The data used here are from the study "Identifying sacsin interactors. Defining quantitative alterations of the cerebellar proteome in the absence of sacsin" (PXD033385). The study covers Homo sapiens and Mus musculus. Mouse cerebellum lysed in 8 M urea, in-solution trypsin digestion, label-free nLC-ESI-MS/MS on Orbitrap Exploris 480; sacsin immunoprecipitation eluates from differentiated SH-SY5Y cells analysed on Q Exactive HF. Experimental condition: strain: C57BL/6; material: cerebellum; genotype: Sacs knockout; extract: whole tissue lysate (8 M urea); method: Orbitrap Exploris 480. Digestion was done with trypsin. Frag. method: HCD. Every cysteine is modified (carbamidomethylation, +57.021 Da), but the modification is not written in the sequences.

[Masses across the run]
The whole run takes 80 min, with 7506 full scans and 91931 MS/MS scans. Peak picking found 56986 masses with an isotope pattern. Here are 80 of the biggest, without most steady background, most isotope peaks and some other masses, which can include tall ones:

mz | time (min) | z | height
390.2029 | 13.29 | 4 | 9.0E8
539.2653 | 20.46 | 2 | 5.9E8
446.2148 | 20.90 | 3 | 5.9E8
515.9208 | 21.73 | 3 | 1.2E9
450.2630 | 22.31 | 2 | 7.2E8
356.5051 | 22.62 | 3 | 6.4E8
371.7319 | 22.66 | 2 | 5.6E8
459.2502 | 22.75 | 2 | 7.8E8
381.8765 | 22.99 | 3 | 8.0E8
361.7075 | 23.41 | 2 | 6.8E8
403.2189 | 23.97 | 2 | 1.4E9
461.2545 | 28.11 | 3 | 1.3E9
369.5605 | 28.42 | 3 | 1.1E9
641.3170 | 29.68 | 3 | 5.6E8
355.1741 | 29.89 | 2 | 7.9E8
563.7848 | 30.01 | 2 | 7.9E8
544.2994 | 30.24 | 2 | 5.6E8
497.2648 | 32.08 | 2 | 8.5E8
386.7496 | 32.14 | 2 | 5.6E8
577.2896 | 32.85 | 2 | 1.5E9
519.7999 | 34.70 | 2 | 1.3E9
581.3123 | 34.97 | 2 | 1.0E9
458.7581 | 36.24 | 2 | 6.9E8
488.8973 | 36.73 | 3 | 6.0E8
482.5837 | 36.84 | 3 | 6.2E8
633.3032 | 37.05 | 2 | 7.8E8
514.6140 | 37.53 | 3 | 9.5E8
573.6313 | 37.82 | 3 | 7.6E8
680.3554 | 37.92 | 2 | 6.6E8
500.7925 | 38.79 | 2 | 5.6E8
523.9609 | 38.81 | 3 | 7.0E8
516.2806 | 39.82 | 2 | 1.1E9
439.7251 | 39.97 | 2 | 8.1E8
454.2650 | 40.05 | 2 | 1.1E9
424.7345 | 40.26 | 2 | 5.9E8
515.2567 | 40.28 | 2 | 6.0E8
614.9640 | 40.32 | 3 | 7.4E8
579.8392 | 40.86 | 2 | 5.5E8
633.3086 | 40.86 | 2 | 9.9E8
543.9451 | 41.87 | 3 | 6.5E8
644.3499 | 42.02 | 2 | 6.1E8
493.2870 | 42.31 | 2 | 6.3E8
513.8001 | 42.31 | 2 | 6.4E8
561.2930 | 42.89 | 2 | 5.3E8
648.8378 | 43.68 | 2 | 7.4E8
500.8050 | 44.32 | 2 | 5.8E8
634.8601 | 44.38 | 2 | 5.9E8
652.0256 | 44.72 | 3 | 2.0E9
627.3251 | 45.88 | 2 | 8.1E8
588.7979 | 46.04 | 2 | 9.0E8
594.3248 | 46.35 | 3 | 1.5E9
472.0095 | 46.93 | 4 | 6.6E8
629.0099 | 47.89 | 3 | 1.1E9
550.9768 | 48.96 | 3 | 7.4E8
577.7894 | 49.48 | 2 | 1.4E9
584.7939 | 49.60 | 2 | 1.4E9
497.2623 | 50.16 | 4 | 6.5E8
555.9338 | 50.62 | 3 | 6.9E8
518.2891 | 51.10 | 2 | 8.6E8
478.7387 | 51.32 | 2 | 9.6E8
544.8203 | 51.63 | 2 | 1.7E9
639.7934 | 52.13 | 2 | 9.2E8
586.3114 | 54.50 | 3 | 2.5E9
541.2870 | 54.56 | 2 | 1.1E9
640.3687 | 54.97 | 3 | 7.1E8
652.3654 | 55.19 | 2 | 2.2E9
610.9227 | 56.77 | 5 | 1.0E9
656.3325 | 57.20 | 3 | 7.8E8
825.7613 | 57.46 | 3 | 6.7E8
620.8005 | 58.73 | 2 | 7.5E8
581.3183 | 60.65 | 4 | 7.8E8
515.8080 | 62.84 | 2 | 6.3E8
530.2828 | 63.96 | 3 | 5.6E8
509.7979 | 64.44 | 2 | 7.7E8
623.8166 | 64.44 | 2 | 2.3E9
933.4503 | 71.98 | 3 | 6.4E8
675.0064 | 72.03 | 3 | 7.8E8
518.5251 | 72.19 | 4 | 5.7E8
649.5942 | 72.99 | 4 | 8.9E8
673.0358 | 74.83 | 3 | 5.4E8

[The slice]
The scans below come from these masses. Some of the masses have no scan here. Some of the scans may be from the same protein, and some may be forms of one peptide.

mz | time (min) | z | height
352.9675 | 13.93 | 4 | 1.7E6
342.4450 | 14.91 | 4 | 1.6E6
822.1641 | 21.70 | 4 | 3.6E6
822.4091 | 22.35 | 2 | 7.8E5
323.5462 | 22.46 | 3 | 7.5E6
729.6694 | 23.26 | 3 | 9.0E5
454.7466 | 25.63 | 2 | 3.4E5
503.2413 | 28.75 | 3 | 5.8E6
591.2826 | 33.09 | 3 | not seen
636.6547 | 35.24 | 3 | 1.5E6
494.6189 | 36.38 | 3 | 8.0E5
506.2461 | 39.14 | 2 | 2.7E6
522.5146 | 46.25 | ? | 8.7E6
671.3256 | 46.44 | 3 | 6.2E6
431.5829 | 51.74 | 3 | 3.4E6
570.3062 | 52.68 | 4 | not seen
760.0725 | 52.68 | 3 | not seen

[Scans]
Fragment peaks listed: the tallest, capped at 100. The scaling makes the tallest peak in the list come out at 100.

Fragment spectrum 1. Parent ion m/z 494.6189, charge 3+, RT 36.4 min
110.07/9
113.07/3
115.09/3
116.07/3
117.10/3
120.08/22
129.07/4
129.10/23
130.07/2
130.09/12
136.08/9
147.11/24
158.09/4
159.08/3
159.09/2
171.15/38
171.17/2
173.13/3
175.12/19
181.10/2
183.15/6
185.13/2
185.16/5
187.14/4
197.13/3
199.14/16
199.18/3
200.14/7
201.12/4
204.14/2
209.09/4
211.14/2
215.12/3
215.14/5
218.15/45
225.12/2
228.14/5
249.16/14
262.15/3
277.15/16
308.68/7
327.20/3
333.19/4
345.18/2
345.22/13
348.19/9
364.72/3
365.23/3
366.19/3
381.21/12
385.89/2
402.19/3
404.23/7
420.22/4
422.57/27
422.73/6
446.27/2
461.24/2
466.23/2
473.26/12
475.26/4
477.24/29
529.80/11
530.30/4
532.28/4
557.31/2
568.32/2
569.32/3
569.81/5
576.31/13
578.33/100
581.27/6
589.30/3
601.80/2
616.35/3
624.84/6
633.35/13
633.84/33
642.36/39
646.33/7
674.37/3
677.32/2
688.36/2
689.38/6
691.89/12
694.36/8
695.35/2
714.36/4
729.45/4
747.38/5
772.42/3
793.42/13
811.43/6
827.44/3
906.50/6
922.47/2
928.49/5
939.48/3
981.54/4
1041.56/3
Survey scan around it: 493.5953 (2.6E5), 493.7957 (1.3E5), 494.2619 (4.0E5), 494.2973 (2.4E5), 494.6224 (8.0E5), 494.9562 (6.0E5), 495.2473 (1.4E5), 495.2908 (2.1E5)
Top hit: VVQPLTLDRDVAR [confident, 99%]
Ions assigned: 158.09 -> y1-NH3, 171.15 -> a2, 175.12 -> y1, 183.15 -> int(PL-CO), 187.14 -> int(LT-CO), 197.13 -> int(LT-H2O), 199.14 -> b2, 200.14 -> int(VQ-CO), 211.14 -> int(PL), 215.14 -> int(LT), 228.14 -> int(VQ), 308.68 -> y5^2+, 327.20 -> b3, 345.22 -> y3, 366.19 -> y6^2+, 385.89 -> y10^3+, 422.73 -> y7^2+, 473.26 -> y8^2+, 529.80 -> y9^2+, 569.32 -> b10^2+, 569.81 -> y10-NH3^2+, 578.33 -> y10^2+, 616.35 -> y5, 633.35 -> y11-H2O^2+, 633.84 -> y11-NH3^2+, 642.36 -> y11^2+, 691.89 -> y12^2+, 714.36 -> y6-NH3, 827.44 -> y7-NH3, 928.49 -> y8-NH3, 1041.56 -> y9-NH3

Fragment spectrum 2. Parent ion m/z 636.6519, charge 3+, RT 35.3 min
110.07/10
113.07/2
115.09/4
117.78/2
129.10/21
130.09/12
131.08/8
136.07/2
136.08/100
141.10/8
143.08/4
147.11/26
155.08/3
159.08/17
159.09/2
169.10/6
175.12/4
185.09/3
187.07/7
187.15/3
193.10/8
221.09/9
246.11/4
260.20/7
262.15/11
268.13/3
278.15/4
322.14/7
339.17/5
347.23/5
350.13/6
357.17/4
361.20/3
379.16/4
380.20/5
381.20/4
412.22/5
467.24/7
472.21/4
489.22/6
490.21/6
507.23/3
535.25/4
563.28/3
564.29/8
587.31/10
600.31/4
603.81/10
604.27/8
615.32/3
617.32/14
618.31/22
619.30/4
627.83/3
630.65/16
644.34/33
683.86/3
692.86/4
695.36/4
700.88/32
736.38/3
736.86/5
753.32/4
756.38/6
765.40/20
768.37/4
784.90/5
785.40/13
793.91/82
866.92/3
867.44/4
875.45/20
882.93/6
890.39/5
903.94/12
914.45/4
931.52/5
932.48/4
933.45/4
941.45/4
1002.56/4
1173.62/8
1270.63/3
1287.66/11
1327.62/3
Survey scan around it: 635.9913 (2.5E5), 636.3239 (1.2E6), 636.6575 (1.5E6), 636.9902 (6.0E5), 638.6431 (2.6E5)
Top hit: TGYGELNGNAGEREISLK [possible, 50%]; alternatively TGYGEINGNAGEREISLK [possible, 50%]
I/L variants: identical fragment masses.
Ions assigned, assuming the first: 129.10 -> y1-H2O, 130.09 -> y1-NH3, 131.08 -> a2, 136.08 -> immonium Y, 147.11 -> y1, 159.08 -> b2, 187.07 -> int(GE), 193.10 -> int(GY-CO), 221.09 -> int(GY), 260.20 -> y2, 322.14 -> b3, 339.17 -> int(ELN-H2O), 347.23 -> y3, 350.13 -> int(YGE), 357.17 -> int(ELN), 379.16 -> b4, 587.31 -> y11^2+, 630.65 -> prec-H2O^3+, 644.34 -> y12^2+, 700.88 -> y13^2+, 765.40 -> y14^2+, 784.90 -> y15-H2O^2+, 785.40 -> y15-NH3^2+, 793.91 -> y15^2+, 875.45 -> y16^2+, 903.94 -> y17^2+, 931.52 -> y8, 1002.56 -> y9, 1173.62 -> y11, 1270.63 -> y12-NH3, 1287.66 -> y12

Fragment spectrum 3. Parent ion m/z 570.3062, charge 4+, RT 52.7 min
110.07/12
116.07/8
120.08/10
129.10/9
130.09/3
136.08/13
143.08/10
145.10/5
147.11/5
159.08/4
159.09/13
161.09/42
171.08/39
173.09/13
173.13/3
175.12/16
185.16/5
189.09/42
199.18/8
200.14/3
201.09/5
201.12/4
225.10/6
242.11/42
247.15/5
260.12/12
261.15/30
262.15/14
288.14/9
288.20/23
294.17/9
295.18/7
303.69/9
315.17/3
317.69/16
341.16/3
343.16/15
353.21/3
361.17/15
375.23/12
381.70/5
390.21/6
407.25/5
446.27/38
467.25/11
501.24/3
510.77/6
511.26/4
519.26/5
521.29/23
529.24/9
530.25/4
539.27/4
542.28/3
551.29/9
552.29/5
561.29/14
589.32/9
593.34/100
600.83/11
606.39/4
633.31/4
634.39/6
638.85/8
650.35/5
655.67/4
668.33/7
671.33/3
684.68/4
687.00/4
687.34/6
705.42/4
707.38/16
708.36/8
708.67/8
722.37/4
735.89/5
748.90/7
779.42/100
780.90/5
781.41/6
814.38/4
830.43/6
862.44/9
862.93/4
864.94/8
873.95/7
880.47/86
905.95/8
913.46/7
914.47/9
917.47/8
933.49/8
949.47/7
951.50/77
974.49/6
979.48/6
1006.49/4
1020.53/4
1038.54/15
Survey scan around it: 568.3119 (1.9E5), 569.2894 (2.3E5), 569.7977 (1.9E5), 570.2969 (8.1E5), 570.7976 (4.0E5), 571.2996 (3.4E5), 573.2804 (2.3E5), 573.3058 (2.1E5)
Top hit: ILSHVEEGNVVQLDRWDLR [probable, 90%]
Ions assigned: 110.07 -> immonium H, 159.09 -> immonium W, 175.12 -> y1, 199.18 -> a2, 288.20 -> y2, 542.28 -> y8-H2O^2+, 551.29 -> y8^2+, 600.83 -> y9^2+, 655.67 -> y16^3+, 684.68 -> y17^3+, 707.38 -> y11^2+, 722.37 -> y18^3+, 735.89 -> y12^2+, 864.94 -> y14^2+, 905.95 -> y15-NH3^2+, 914.47 -> y15^2+, 974.49 -> y16-NH3^2+, 979.48 -> b9
Apparently also in the isolation window: TSATWFALSR [z=2] - 189.09 -> b2, 262.15 -> y2, 361.17 -> b4, 375.23 -> y3, 446.27 -> y4, 593.34 -> y5, 779.42 -> y6, 880.47 -> y7, 951.50 -> y8, 1038.54 -> y9

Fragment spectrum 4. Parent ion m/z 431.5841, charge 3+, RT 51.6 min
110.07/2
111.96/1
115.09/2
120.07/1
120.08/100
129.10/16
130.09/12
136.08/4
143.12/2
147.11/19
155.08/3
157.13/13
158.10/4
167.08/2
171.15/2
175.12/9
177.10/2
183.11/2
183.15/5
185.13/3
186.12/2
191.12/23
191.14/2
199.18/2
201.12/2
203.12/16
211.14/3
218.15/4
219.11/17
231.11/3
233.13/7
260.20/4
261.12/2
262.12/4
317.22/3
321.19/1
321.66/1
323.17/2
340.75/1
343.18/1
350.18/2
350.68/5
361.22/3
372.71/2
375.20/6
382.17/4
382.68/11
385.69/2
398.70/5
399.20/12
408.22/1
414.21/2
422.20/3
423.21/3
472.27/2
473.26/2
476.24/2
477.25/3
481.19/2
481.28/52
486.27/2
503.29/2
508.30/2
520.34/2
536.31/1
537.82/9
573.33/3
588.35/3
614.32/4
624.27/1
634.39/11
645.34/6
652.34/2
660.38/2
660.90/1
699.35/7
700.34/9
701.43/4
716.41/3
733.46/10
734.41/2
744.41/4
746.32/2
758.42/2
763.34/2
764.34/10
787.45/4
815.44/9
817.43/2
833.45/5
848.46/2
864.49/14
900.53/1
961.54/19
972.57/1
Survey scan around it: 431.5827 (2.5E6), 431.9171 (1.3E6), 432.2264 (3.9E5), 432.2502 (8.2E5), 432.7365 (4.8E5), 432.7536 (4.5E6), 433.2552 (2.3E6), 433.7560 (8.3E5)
Top hit: FALPYIRDVAK [confident, 99%]
Ions assigned: 120.08 -> immonium F, 129.10 -> y1-H2O, 130.09 -> y1-NH3, 136.08 -> immonium Y, 147.11 -> y1, 157.13 -> int(AL-CO), 183.15 -> int(LP-CO), 185.13 -> int(AL), 191.12 -> a2, 201.12 -> y2-NH3, 211.14 -> int(LP), 218.15 -> y2, 219.11 -> b2, 233.13 -> int(PY-CO), 261.12 -> int(PY), 317.22 -> y3, 321.19 -> y8^3+, 472.27 -> y8-H2O^2+, 481.28 -> y8^2+, 537.82 -> y9^2+, 573.33 -> y10^2+, 588.35 -> y5, 645.34 -> int(PYIRD), 701.43 -> y6, 744.41 -> int(PYIRDV), 864.49 -> y7, 961.54 -> y8

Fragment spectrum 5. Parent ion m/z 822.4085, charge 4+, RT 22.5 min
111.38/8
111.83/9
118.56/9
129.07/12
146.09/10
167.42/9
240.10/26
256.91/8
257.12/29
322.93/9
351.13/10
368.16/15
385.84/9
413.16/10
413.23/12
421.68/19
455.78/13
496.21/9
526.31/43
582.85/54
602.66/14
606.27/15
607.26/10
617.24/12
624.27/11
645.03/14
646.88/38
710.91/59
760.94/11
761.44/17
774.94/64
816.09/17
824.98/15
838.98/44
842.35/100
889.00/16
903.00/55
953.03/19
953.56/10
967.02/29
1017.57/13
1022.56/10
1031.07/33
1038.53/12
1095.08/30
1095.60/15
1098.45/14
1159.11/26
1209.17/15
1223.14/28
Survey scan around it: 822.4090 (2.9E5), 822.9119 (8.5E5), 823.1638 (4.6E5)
Top hit: RRQQQQLLIQQQQQQQQQQPQQN[Deamidated]HMS [likely, 65%]; alternatively RRQQQQLLIQQQQQQQQQQPQQ[Deamidated]NHMS [unlikely, 25%]
Same sequence; the site is what is uncertain.
Ions assigned, assuming the first: 257.12 -> int(QQ), 413.16 -> y7-NH3^2+, 413.23 -> b6^2+, 421.68 -> y7^2+, 526.31 -> b8^2+, 582.85 -> b9^2+, 606.27 -> int(PQQN[Deamidated]H), 617.24 -> y5, 645.03 -> b15^3+, 646.88 -> b10^2+, 710.91 -> b11^2+, 774.94 -> b12^2+, 838.98 -> b13^2+, 842.35 -> y7, 903.00 -> b14^2+, 967.02 -> b15^2+, 1022.56 -> b16-NH3^2+, 1031.07 -> b16^2+, 1095.08 -> b17^2+, 1098.45 -> y9, 1159.11 -> b18^2+, 1223.14 -> b19^2+

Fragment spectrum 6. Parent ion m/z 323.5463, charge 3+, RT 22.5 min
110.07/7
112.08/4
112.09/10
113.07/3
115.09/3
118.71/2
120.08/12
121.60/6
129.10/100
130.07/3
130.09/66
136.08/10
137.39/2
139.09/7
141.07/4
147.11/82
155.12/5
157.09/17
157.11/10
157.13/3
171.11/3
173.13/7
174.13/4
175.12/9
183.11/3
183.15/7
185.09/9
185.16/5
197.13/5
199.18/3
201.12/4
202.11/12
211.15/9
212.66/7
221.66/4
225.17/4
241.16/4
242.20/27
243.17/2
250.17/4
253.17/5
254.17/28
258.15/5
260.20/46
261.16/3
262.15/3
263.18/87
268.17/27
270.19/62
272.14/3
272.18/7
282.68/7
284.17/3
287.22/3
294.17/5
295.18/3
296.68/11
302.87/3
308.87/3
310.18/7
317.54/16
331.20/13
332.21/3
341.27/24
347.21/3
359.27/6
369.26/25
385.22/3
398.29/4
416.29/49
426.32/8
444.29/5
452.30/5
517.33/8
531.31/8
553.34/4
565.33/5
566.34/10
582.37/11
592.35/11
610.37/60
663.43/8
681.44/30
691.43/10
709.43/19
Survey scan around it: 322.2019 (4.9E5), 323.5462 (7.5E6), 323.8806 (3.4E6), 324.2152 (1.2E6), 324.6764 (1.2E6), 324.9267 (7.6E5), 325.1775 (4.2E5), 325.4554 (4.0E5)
Top hit: RLVT[Dehydrated]TGVLK [likely, 80%]; alternatively RLVTT[Dehydrated]GVLK [unlikely, 10%]
Same sequence; the site is what is uncertain.
Ions assigned, assuming the first: 112.09 -> immonium R-NH3, 129.10 -> y1-H2O, 130.09 -> y1-NH3, 147.11 -> y1, 155.12 -> int(VT[Dehydrated]-CO), 183.11 -> int(VT[Dehydrated]), 185.09 -> int(T[Dehydrated]T), 242.20 -> a2, 243.17 -> y2-NH3, 250.17 -> y5-H2O^2+, 253.17 -> b2-NH3, 258.15 -> int(TGV), 260.20 -> y2, 268.17 -> b5-H2O^2+, 270.19 -> b2, 296.68 -> b6-H2O^2+, 317.54 -> prec-H2O^3+, 341.27 -> a3, 359.27 -> y3, 369.26 -> b3, 416.29 -> y4, 452.30 -> b4, 517.33 -> y5, 582.37 -> a6, 592.35 -> b6-H2O, 610.37 -> b6, 681.44 -> a7, 691.43 -> b7-H2O, 709.43 -> b7

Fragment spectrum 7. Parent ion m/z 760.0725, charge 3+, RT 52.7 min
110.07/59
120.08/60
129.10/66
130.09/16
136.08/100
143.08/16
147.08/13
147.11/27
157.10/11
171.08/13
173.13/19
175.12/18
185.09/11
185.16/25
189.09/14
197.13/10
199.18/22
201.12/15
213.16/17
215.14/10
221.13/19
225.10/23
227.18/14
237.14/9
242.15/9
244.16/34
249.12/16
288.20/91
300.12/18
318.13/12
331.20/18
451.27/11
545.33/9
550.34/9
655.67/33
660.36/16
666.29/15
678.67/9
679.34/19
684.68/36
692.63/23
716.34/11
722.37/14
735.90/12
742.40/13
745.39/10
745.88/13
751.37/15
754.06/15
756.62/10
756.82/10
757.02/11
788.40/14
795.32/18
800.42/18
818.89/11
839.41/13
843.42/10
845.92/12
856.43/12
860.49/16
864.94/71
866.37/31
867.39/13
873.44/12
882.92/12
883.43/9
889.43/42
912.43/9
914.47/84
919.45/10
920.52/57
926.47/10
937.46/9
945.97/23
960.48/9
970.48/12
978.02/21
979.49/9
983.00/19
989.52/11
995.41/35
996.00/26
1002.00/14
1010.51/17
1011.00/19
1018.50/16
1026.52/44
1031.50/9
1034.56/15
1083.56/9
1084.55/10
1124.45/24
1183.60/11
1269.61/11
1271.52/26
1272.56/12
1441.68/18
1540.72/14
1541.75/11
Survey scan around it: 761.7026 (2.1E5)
Same neutral mass as scan 3, in a different charge state and at about the same time. Recurring here: scan 3's y1, y2, y12^2+, y14^2+, y15^2+, y16^3+, y17^3+ and y18^3+.
Top hit: ILSHVEEGNVVQLDRWDLR [confident, 99%]
Ions assigned: 110.07 -> immonium H, 175.12 -> y1, 199.18 -> a2, 227.18 -> b2, 288.20 -> y2, 451.27 -> b4, 550.34 -> b5, 655.67 -> y16^3+, 684.68 -> y17^3+, 722.37 -> y18^3+, 735.90 -> y12^2+, 800.42 -> y13^2+, 856.43 -> y14-NH3^2+, 864.94 -> y14^2+, 914.47 -> y15^2+, 979.49 -> b9, 983.00 -> y16^2+, 996.00 -> b17^2+, 1026.52 -> y17^2+, 1084.55 -> y8-NH3

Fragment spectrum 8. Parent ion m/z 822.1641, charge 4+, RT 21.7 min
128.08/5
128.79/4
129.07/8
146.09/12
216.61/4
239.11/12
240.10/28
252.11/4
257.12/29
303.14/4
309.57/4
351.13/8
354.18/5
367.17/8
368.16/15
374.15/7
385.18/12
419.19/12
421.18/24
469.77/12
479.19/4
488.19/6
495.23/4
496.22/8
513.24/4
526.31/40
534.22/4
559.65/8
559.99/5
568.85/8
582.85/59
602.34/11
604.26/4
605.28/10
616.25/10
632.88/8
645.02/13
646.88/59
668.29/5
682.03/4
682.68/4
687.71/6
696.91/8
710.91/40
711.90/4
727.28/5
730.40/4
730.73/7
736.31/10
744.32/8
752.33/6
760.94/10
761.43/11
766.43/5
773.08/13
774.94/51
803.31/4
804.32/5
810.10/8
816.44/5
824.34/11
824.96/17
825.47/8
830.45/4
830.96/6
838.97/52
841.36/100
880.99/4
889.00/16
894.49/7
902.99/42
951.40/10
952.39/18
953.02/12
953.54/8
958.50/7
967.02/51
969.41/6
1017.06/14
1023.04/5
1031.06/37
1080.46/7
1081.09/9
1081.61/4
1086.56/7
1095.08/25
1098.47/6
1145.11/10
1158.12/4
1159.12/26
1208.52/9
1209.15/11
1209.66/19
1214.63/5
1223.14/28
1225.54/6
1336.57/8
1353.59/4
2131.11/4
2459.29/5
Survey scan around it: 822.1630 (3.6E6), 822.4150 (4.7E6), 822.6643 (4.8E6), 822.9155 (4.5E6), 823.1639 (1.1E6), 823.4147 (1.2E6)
Top hit: RRQQQQLLIQQQQQQQQQQPQQNHMS [confident, 99%]
Ions assigned: 252.11 -> int(NH), 257.12 -> int(QQ), 354.18 -> int(QQP), 374.15 -> y3, 385.18 -> int(QQQ), 421.18 -> y7^2+, 469.77 -> b7^2+, 488.19 -> y4, 513.24 -> int(QQQQ), 526.31 -> b8^2+, 559.65 -> b13^3+, 582.85 -> b9^2+, 602.34 -> b14^3+, 604.26 -> y10-H2O^2+, 605.28 -> int(PQQNH), 616.25 -> y5, 645.02 -> b15^3+, 646.88 -> b10^2+, 668.29 -> y11-H2O^2+, 687.71 -> b16^3+, 710.91 -> b11^2+, 727.28 -> y6-NH3, 730.40 -> b17^3+, 730.73 -> b17^3+ isotope, 744.32 -> y6, 766.43 -> b12-NH3^2+, 773.08 -> b18^3+, 774.94 -> b12^2+, 824.34 -> y7-NH3, 830.45 -> b13-NH3^2+, 838.97 -> b13^2+, 841.36 -> y7, 894.49 -> b14-NH3^2+, 902.99 -> b14^2+, 951.40 -> y8-H2O, 952.39 -> y8-NH3, 958.50 -> b15-NH3^2+, 967.02 -> b15^2+, 969.41 -> y8, 1031.06 -> b16^2+, 1080.46 -> y9-NH3, 1086.56 -> b17-NH3^2+, 1095.08 -> b17^2+, 1159.12 -> b18^2+, 1208.52 -> y10-NH3, 1214.63 -> b19-NH3^2+, 1223.14 -> b19^2+, 1225.54 -> y10, 1336.57 -> y11-NH3, 1353.59 -> y11

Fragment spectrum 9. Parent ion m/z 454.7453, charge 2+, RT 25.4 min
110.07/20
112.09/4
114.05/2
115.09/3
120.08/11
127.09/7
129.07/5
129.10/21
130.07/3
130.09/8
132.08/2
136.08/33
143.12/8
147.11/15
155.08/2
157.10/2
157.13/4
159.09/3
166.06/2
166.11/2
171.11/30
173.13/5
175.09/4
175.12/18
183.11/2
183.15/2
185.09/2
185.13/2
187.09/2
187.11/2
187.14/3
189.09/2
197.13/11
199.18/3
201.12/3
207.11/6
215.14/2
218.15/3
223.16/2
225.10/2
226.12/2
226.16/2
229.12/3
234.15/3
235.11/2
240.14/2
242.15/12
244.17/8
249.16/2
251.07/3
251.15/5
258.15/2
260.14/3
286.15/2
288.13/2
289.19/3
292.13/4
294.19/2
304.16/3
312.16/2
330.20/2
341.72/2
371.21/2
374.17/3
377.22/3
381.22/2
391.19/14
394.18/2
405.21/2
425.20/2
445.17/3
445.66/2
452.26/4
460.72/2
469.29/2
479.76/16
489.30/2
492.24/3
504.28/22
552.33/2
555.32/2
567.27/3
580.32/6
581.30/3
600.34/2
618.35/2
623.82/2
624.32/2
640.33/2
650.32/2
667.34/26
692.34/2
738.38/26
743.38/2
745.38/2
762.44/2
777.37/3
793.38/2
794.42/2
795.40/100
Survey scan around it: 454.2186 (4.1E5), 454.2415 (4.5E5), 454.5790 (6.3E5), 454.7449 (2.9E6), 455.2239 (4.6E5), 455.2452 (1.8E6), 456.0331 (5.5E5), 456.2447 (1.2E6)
Top hit: IGAYLSER [confident, 99%]
Ions assigned: 112.09 -> immonium R-NH3, 129.07 -> int(GA), 136.08 -> immonium Y, 143.12 -> a2, 171.11 -> b2, 173.13 -> int(LS-CO), 175.12 -> y1, 183.11 -> int(LS-H2O), 201.12 -> int(LS), 207.11 -> int(AY-CO), 235.11 -> int(AY), 242.15 -> b3, 286.15 -> y2-H2O, 292.13 -> int(GAY), 304.16 -> y2, 374.17 -> y3-NH3, 377.22 -> a4, 391.19 -> y3, 405.21 -> b4, 504.28 -> y4, 650.32 -> y5-NH3, 667.34 -> y5, 738.38 -> y6, 795.40 -> y7

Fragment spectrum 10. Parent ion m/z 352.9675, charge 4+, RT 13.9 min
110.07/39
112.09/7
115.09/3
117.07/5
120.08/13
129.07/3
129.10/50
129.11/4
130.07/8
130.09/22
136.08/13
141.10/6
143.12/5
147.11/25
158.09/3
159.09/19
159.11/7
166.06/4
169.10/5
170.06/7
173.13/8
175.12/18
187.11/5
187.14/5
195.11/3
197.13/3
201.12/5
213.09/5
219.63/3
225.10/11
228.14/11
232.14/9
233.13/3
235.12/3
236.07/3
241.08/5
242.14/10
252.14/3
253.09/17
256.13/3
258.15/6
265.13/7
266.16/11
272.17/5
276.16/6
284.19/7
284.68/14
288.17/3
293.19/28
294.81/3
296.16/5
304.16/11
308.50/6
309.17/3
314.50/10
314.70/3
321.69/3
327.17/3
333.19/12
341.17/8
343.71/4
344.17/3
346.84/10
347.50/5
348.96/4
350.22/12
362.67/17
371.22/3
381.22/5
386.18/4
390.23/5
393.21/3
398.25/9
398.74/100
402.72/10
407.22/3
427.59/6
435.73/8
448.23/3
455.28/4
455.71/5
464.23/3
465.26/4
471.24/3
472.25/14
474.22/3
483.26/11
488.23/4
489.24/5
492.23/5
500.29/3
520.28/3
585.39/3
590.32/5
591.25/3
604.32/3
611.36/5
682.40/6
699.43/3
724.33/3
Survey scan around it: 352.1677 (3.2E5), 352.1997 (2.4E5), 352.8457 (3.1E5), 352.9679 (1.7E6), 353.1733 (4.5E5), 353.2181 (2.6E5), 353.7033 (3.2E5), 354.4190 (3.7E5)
Top hit: KRQSLPASIRPR [confident, 99%]
Ions assigned: 112.09 -> immonium R-NH3, 129.11 -> immonium R, 158.09 -> y1-NH3, 175.12 -> y1, 242.14 -> b4-NH3^2+, 266.16 -> y7^3+, 272.17 -> y2, 314.70 -> y5^2+, 350.22 -> y6^2+, 390.23 -> y7-NH3^2+, 398.74 -> y7^2+, 427.59 -> y11^3+, 483.26 -> b4-NH3, 611.36 -> y5-NH3, 682.40 -> y6-NH3, 699.43 -> y6

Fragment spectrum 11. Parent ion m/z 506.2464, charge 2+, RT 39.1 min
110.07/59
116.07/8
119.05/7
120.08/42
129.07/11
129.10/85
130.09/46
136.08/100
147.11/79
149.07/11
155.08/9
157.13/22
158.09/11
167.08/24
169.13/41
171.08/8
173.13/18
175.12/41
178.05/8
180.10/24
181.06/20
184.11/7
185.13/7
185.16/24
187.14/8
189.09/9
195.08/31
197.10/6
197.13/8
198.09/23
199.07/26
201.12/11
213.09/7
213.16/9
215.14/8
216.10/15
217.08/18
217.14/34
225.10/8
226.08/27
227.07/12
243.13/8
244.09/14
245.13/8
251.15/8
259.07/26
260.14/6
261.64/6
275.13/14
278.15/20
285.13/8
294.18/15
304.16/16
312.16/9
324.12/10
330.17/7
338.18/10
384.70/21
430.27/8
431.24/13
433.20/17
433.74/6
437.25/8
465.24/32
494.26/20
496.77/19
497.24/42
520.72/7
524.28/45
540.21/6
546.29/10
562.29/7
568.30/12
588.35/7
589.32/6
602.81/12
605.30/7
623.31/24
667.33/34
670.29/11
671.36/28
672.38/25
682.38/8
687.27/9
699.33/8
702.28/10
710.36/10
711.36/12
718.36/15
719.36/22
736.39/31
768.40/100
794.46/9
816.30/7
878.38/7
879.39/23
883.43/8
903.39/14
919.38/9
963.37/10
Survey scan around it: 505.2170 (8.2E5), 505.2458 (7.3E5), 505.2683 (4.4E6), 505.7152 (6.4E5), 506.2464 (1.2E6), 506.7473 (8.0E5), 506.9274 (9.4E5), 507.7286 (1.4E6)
Top hit: QDPFSVYR [confident, 99%]
Ions assigned: 120.08 -> immonium F, 136.08 -> immonium Y, 158.09 -> y1-NH3, 175.12 -> y1, 216.10 -> a2, 226.08 -> b2-H2O, 227.07 -> b2-NH3, 244.09 -> b2, 324.12 -> b3-NH3, 338.18 -> y2, 384.70 -> y6^2+, 437.25 -> y3, 497.24 -> prec-H2O^2+, 524.28 -> y4, 671.36 -> y5, 768.40 -> y6, 883.43 -> y7

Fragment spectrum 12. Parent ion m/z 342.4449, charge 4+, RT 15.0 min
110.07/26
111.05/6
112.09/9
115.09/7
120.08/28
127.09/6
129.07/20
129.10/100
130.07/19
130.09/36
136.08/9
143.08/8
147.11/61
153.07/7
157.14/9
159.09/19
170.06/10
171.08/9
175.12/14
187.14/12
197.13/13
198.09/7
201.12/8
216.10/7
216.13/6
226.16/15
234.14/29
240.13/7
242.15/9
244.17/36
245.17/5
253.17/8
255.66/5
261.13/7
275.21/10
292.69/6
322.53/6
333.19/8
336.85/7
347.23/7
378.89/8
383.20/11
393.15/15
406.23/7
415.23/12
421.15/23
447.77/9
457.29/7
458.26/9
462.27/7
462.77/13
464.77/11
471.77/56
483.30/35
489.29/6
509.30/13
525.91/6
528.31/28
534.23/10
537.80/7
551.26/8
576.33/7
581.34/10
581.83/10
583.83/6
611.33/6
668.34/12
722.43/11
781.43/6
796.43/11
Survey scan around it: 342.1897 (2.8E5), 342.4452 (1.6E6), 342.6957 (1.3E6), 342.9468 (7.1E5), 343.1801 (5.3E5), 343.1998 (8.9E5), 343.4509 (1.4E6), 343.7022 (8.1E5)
Top hit: unidentified

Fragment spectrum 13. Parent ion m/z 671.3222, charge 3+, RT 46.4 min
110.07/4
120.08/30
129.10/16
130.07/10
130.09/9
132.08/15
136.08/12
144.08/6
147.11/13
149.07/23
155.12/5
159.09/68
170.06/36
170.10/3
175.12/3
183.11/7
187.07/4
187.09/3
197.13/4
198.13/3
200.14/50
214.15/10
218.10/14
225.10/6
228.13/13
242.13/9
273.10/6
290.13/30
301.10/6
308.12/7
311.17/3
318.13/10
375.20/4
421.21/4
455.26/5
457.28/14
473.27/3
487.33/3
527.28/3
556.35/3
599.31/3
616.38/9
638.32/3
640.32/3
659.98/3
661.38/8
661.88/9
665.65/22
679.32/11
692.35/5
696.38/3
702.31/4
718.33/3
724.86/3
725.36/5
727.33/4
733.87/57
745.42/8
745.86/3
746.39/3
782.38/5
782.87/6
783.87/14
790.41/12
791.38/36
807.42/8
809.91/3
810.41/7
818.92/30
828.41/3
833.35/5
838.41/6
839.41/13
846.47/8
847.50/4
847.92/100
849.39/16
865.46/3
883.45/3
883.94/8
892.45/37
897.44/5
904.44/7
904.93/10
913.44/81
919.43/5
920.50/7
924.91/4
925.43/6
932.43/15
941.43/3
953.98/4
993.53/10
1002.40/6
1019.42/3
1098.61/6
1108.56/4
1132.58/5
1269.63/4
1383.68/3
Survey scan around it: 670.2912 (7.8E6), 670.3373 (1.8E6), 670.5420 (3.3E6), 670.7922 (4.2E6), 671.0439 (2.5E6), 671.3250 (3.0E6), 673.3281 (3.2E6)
Top hit: WMIDSRDDFTEERLAK [confident, 99%]
Ions assigned: 120.08 -> immonium F, 129.10 -> y1-H2O, 130.09 -> y1-NH3, 147.11 -> y1, 159.09 -> immonium W, 200.14 -> y2-H2O, 290.13 -> a2, 318.13 -> b2, 487.33 -> y4, 616.38 -> y5, 665.65 -> prec-NH3^3+, 724.86 -> y12-H2O^2+, 725.36 -> y12-NH3^2+, 733.87 -> y12^2+, 745.42 -> y6, 782.38 -> y13-H2O^2+, 782.87 -> y13-NH3^2+, 791.38 -> y13^2+, 839.41 -> y14-NH3^2+, 846.47 -> y7, 847.92 -> y14^2+, 904.44 -> y15-H2O^2+, 904.93 -> y15-NH3^2+, 913.44 -> y15^2+, 924.91 -> b15-NH3^2+, 993.53 -> y8, 1002.40 -> b8-NH3, 1019.42 -> b8, 1108.56 -> y9
Apparently also in the isolation window: NLFGPVNHEELTRDLEK [z=3] - 228.13 -> b2, 375.20 -> b3, 1132.58 -> y9, 1269.63 -> y10, 1383.68 -> y11

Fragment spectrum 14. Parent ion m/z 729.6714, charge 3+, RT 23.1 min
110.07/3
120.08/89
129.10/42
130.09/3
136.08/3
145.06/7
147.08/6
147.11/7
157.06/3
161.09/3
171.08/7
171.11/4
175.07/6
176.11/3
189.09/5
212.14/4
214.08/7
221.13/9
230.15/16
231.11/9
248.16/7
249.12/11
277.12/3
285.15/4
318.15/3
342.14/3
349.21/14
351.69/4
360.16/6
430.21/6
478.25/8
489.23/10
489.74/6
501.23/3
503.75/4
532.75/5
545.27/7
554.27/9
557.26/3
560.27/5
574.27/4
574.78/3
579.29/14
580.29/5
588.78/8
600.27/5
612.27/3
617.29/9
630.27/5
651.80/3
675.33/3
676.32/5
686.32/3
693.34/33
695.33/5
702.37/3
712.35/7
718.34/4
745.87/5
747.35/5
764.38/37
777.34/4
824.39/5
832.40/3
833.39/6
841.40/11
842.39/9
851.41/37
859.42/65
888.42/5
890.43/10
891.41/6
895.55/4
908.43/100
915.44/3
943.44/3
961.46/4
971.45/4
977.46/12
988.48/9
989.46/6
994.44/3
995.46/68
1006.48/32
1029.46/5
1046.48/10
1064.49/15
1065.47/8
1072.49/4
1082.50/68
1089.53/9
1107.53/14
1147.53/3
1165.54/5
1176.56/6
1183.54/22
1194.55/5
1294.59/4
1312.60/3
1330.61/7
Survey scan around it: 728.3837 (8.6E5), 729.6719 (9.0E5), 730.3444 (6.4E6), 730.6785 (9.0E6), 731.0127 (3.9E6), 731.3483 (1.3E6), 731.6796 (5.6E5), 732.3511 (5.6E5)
Top hit: unknown

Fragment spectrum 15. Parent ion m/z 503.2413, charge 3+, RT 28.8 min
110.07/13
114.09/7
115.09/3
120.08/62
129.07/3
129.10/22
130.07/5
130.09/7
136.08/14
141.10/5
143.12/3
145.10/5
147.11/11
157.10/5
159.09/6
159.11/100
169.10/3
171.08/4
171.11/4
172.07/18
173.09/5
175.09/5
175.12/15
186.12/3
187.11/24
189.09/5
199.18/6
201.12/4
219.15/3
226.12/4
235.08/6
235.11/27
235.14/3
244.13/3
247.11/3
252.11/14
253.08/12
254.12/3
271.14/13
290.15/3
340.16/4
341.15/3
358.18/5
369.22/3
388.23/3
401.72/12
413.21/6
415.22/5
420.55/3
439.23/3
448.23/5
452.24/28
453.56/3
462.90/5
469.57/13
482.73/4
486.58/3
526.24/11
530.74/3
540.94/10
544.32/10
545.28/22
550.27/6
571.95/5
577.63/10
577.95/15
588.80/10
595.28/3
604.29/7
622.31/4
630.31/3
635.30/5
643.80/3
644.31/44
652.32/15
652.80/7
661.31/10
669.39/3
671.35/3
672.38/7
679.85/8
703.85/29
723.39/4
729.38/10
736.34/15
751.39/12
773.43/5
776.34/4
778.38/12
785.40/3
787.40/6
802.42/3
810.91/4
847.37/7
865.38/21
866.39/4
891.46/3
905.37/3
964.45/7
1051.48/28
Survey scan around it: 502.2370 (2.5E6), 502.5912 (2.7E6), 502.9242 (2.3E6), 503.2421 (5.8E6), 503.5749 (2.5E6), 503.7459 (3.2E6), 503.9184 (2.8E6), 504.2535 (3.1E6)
Top hit: SVNGVSVEGEHHEK [confident, 99%]
Ions assigned: 110.07 -> immonium H, 129.10 -> y1-H2O, 130.09 -> y1-NH3, 147.11 -> y1, 159.11 -> a2, 169.10 -> b2-H2O, 187.11 -> b2, 226.12 -> int(GVS-H2O), 244.13 -> int(GVS), 271.14 -> int(VNG), 340.16 -> y5^2+, 341.15 -> b4-NH3, 358.18 -> b4, 413.21 -> y3, 415.22 -> int(VSVE), 439.23 -> b5-H2O, 482.73 -> y8^2+, 526.24 -> y9^2+, 550.27 -> y4, 595.28 -> y11-H2O^2+, 604.29 -> y11^2+, 652.80 -> y12-NH3^2+, 661.31 -> y12^2+, 736.34 -> y6, 847.37 -> y7-H2O, 865.38 -> y7, 964.45 -> y8, 1051.48 -> y9

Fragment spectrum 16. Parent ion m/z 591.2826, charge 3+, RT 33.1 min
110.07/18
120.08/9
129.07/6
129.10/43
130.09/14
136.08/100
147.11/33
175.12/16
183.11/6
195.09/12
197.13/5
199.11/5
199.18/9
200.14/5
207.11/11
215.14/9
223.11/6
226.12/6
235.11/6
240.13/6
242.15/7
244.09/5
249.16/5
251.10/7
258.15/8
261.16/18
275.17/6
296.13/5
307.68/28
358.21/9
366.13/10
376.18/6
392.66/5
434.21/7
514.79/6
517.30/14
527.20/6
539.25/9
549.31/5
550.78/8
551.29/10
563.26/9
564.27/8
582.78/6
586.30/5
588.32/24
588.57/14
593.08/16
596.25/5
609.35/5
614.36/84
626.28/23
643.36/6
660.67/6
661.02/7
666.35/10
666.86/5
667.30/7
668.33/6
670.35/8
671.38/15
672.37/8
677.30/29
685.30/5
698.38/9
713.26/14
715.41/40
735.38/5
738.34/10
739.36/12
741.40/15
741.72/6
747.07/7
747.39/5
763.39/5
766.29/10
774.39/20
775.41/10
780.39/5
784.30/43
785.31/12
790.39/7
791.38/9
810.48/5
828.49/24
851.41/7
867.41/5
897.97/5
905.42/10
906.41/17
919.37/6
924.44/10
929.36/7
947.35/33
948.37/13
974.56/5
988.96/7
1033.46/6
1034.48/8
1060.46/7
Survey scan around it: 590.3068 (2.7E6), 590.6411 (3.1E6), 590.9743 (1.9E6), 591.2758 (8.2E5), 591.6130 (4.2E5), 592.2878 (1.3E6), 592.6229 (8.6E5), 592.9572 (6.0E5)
Top hit: RNYENLDQLSYDNK [probable, 90%]
Ions assigned: 129.10 -> y1-H2O, 130.09 -> y1-NH3, 136.08 -> immonium Y, 147.11 -> y1, 261.16 -> y2, 366.13 -> int(SYD), 376.18 -> y3, 434.21 -> b3, 539.25 -> y4, 563.26 -> b4, 626.28 -> y5, 677.30 -> b5, 739.36 -> y6, 790.39 -> b6, 867.41 -> y7, 905.42 -> b7, 1033.46 -> b8

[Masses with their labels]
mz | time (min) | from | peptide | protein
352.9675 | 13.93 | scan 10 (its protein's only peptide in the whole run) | KRQSLPASIRPR | Map7d1 (rests on one peptide)
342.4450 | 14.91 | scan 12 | no label | -
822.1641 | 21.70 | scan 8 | RRQQQQLLIQQQQQQQQQQPQQNHMS | Lin7a
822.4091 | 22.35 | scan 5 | RRQQQQLLIQQQQQQQQQQPQQN[Deamidated]HMS (site uncertain) | Lin7a
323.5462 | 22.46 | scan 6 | RLVT[Dehydrated]TGVLK (site uncertain) | H1-0
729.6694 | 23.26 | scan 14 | no label | -
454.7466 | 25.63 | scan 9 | IGAYLSER | Efr3b
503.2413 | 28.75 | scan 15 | SVNGVSVEGEHHEK | Lin7a (or a close relative)
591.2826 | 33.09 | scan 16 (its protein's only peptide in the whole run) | RNYENLDQLSYDNK | Grin1 (rests on one peptide)
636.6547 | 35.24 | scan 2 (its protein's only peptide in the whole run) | TGYGELNGNAGEREISLK (I or L uncertain) | Nufip2 (rests on one peptide)
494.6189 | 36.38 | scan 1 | VVQPLTLDRDVAR | Lin7a
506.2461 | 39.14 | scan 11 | QDPFSVYR | Sdhb
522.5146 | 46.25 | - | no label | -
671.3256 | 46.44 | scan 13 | WMIDSRDDFTEERLAK | Sdhb
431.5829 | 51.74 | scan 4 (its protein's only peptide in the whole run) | FALPYIRDVAK | Urod (rests on one peptide)
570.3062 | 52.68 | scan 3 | ILSHVEEGNVVQLDRWDLR | Dgkz
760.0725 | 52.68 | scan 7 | ILSHVEEGNVVQLDRWDLR | Dgkz

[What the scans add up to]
- Scans 1, 5, 8 and 15: 3 peptides of Protein lin-7 homolog A (Lin7a, Q8JZS0). These scans cover residues 19-31, 157-170 and 208-233 of its 233 residues. 1 of the peptides could also come from a close relative.
- Scans 11 and 13: 2 peptides of Succinate dehydrogenase [ubiquinone] iron-sulfur subunit, mitochondrial (Sdhb, Q9CQA3). These scans cover residues 220-235 and 237-244 of its 282 residues.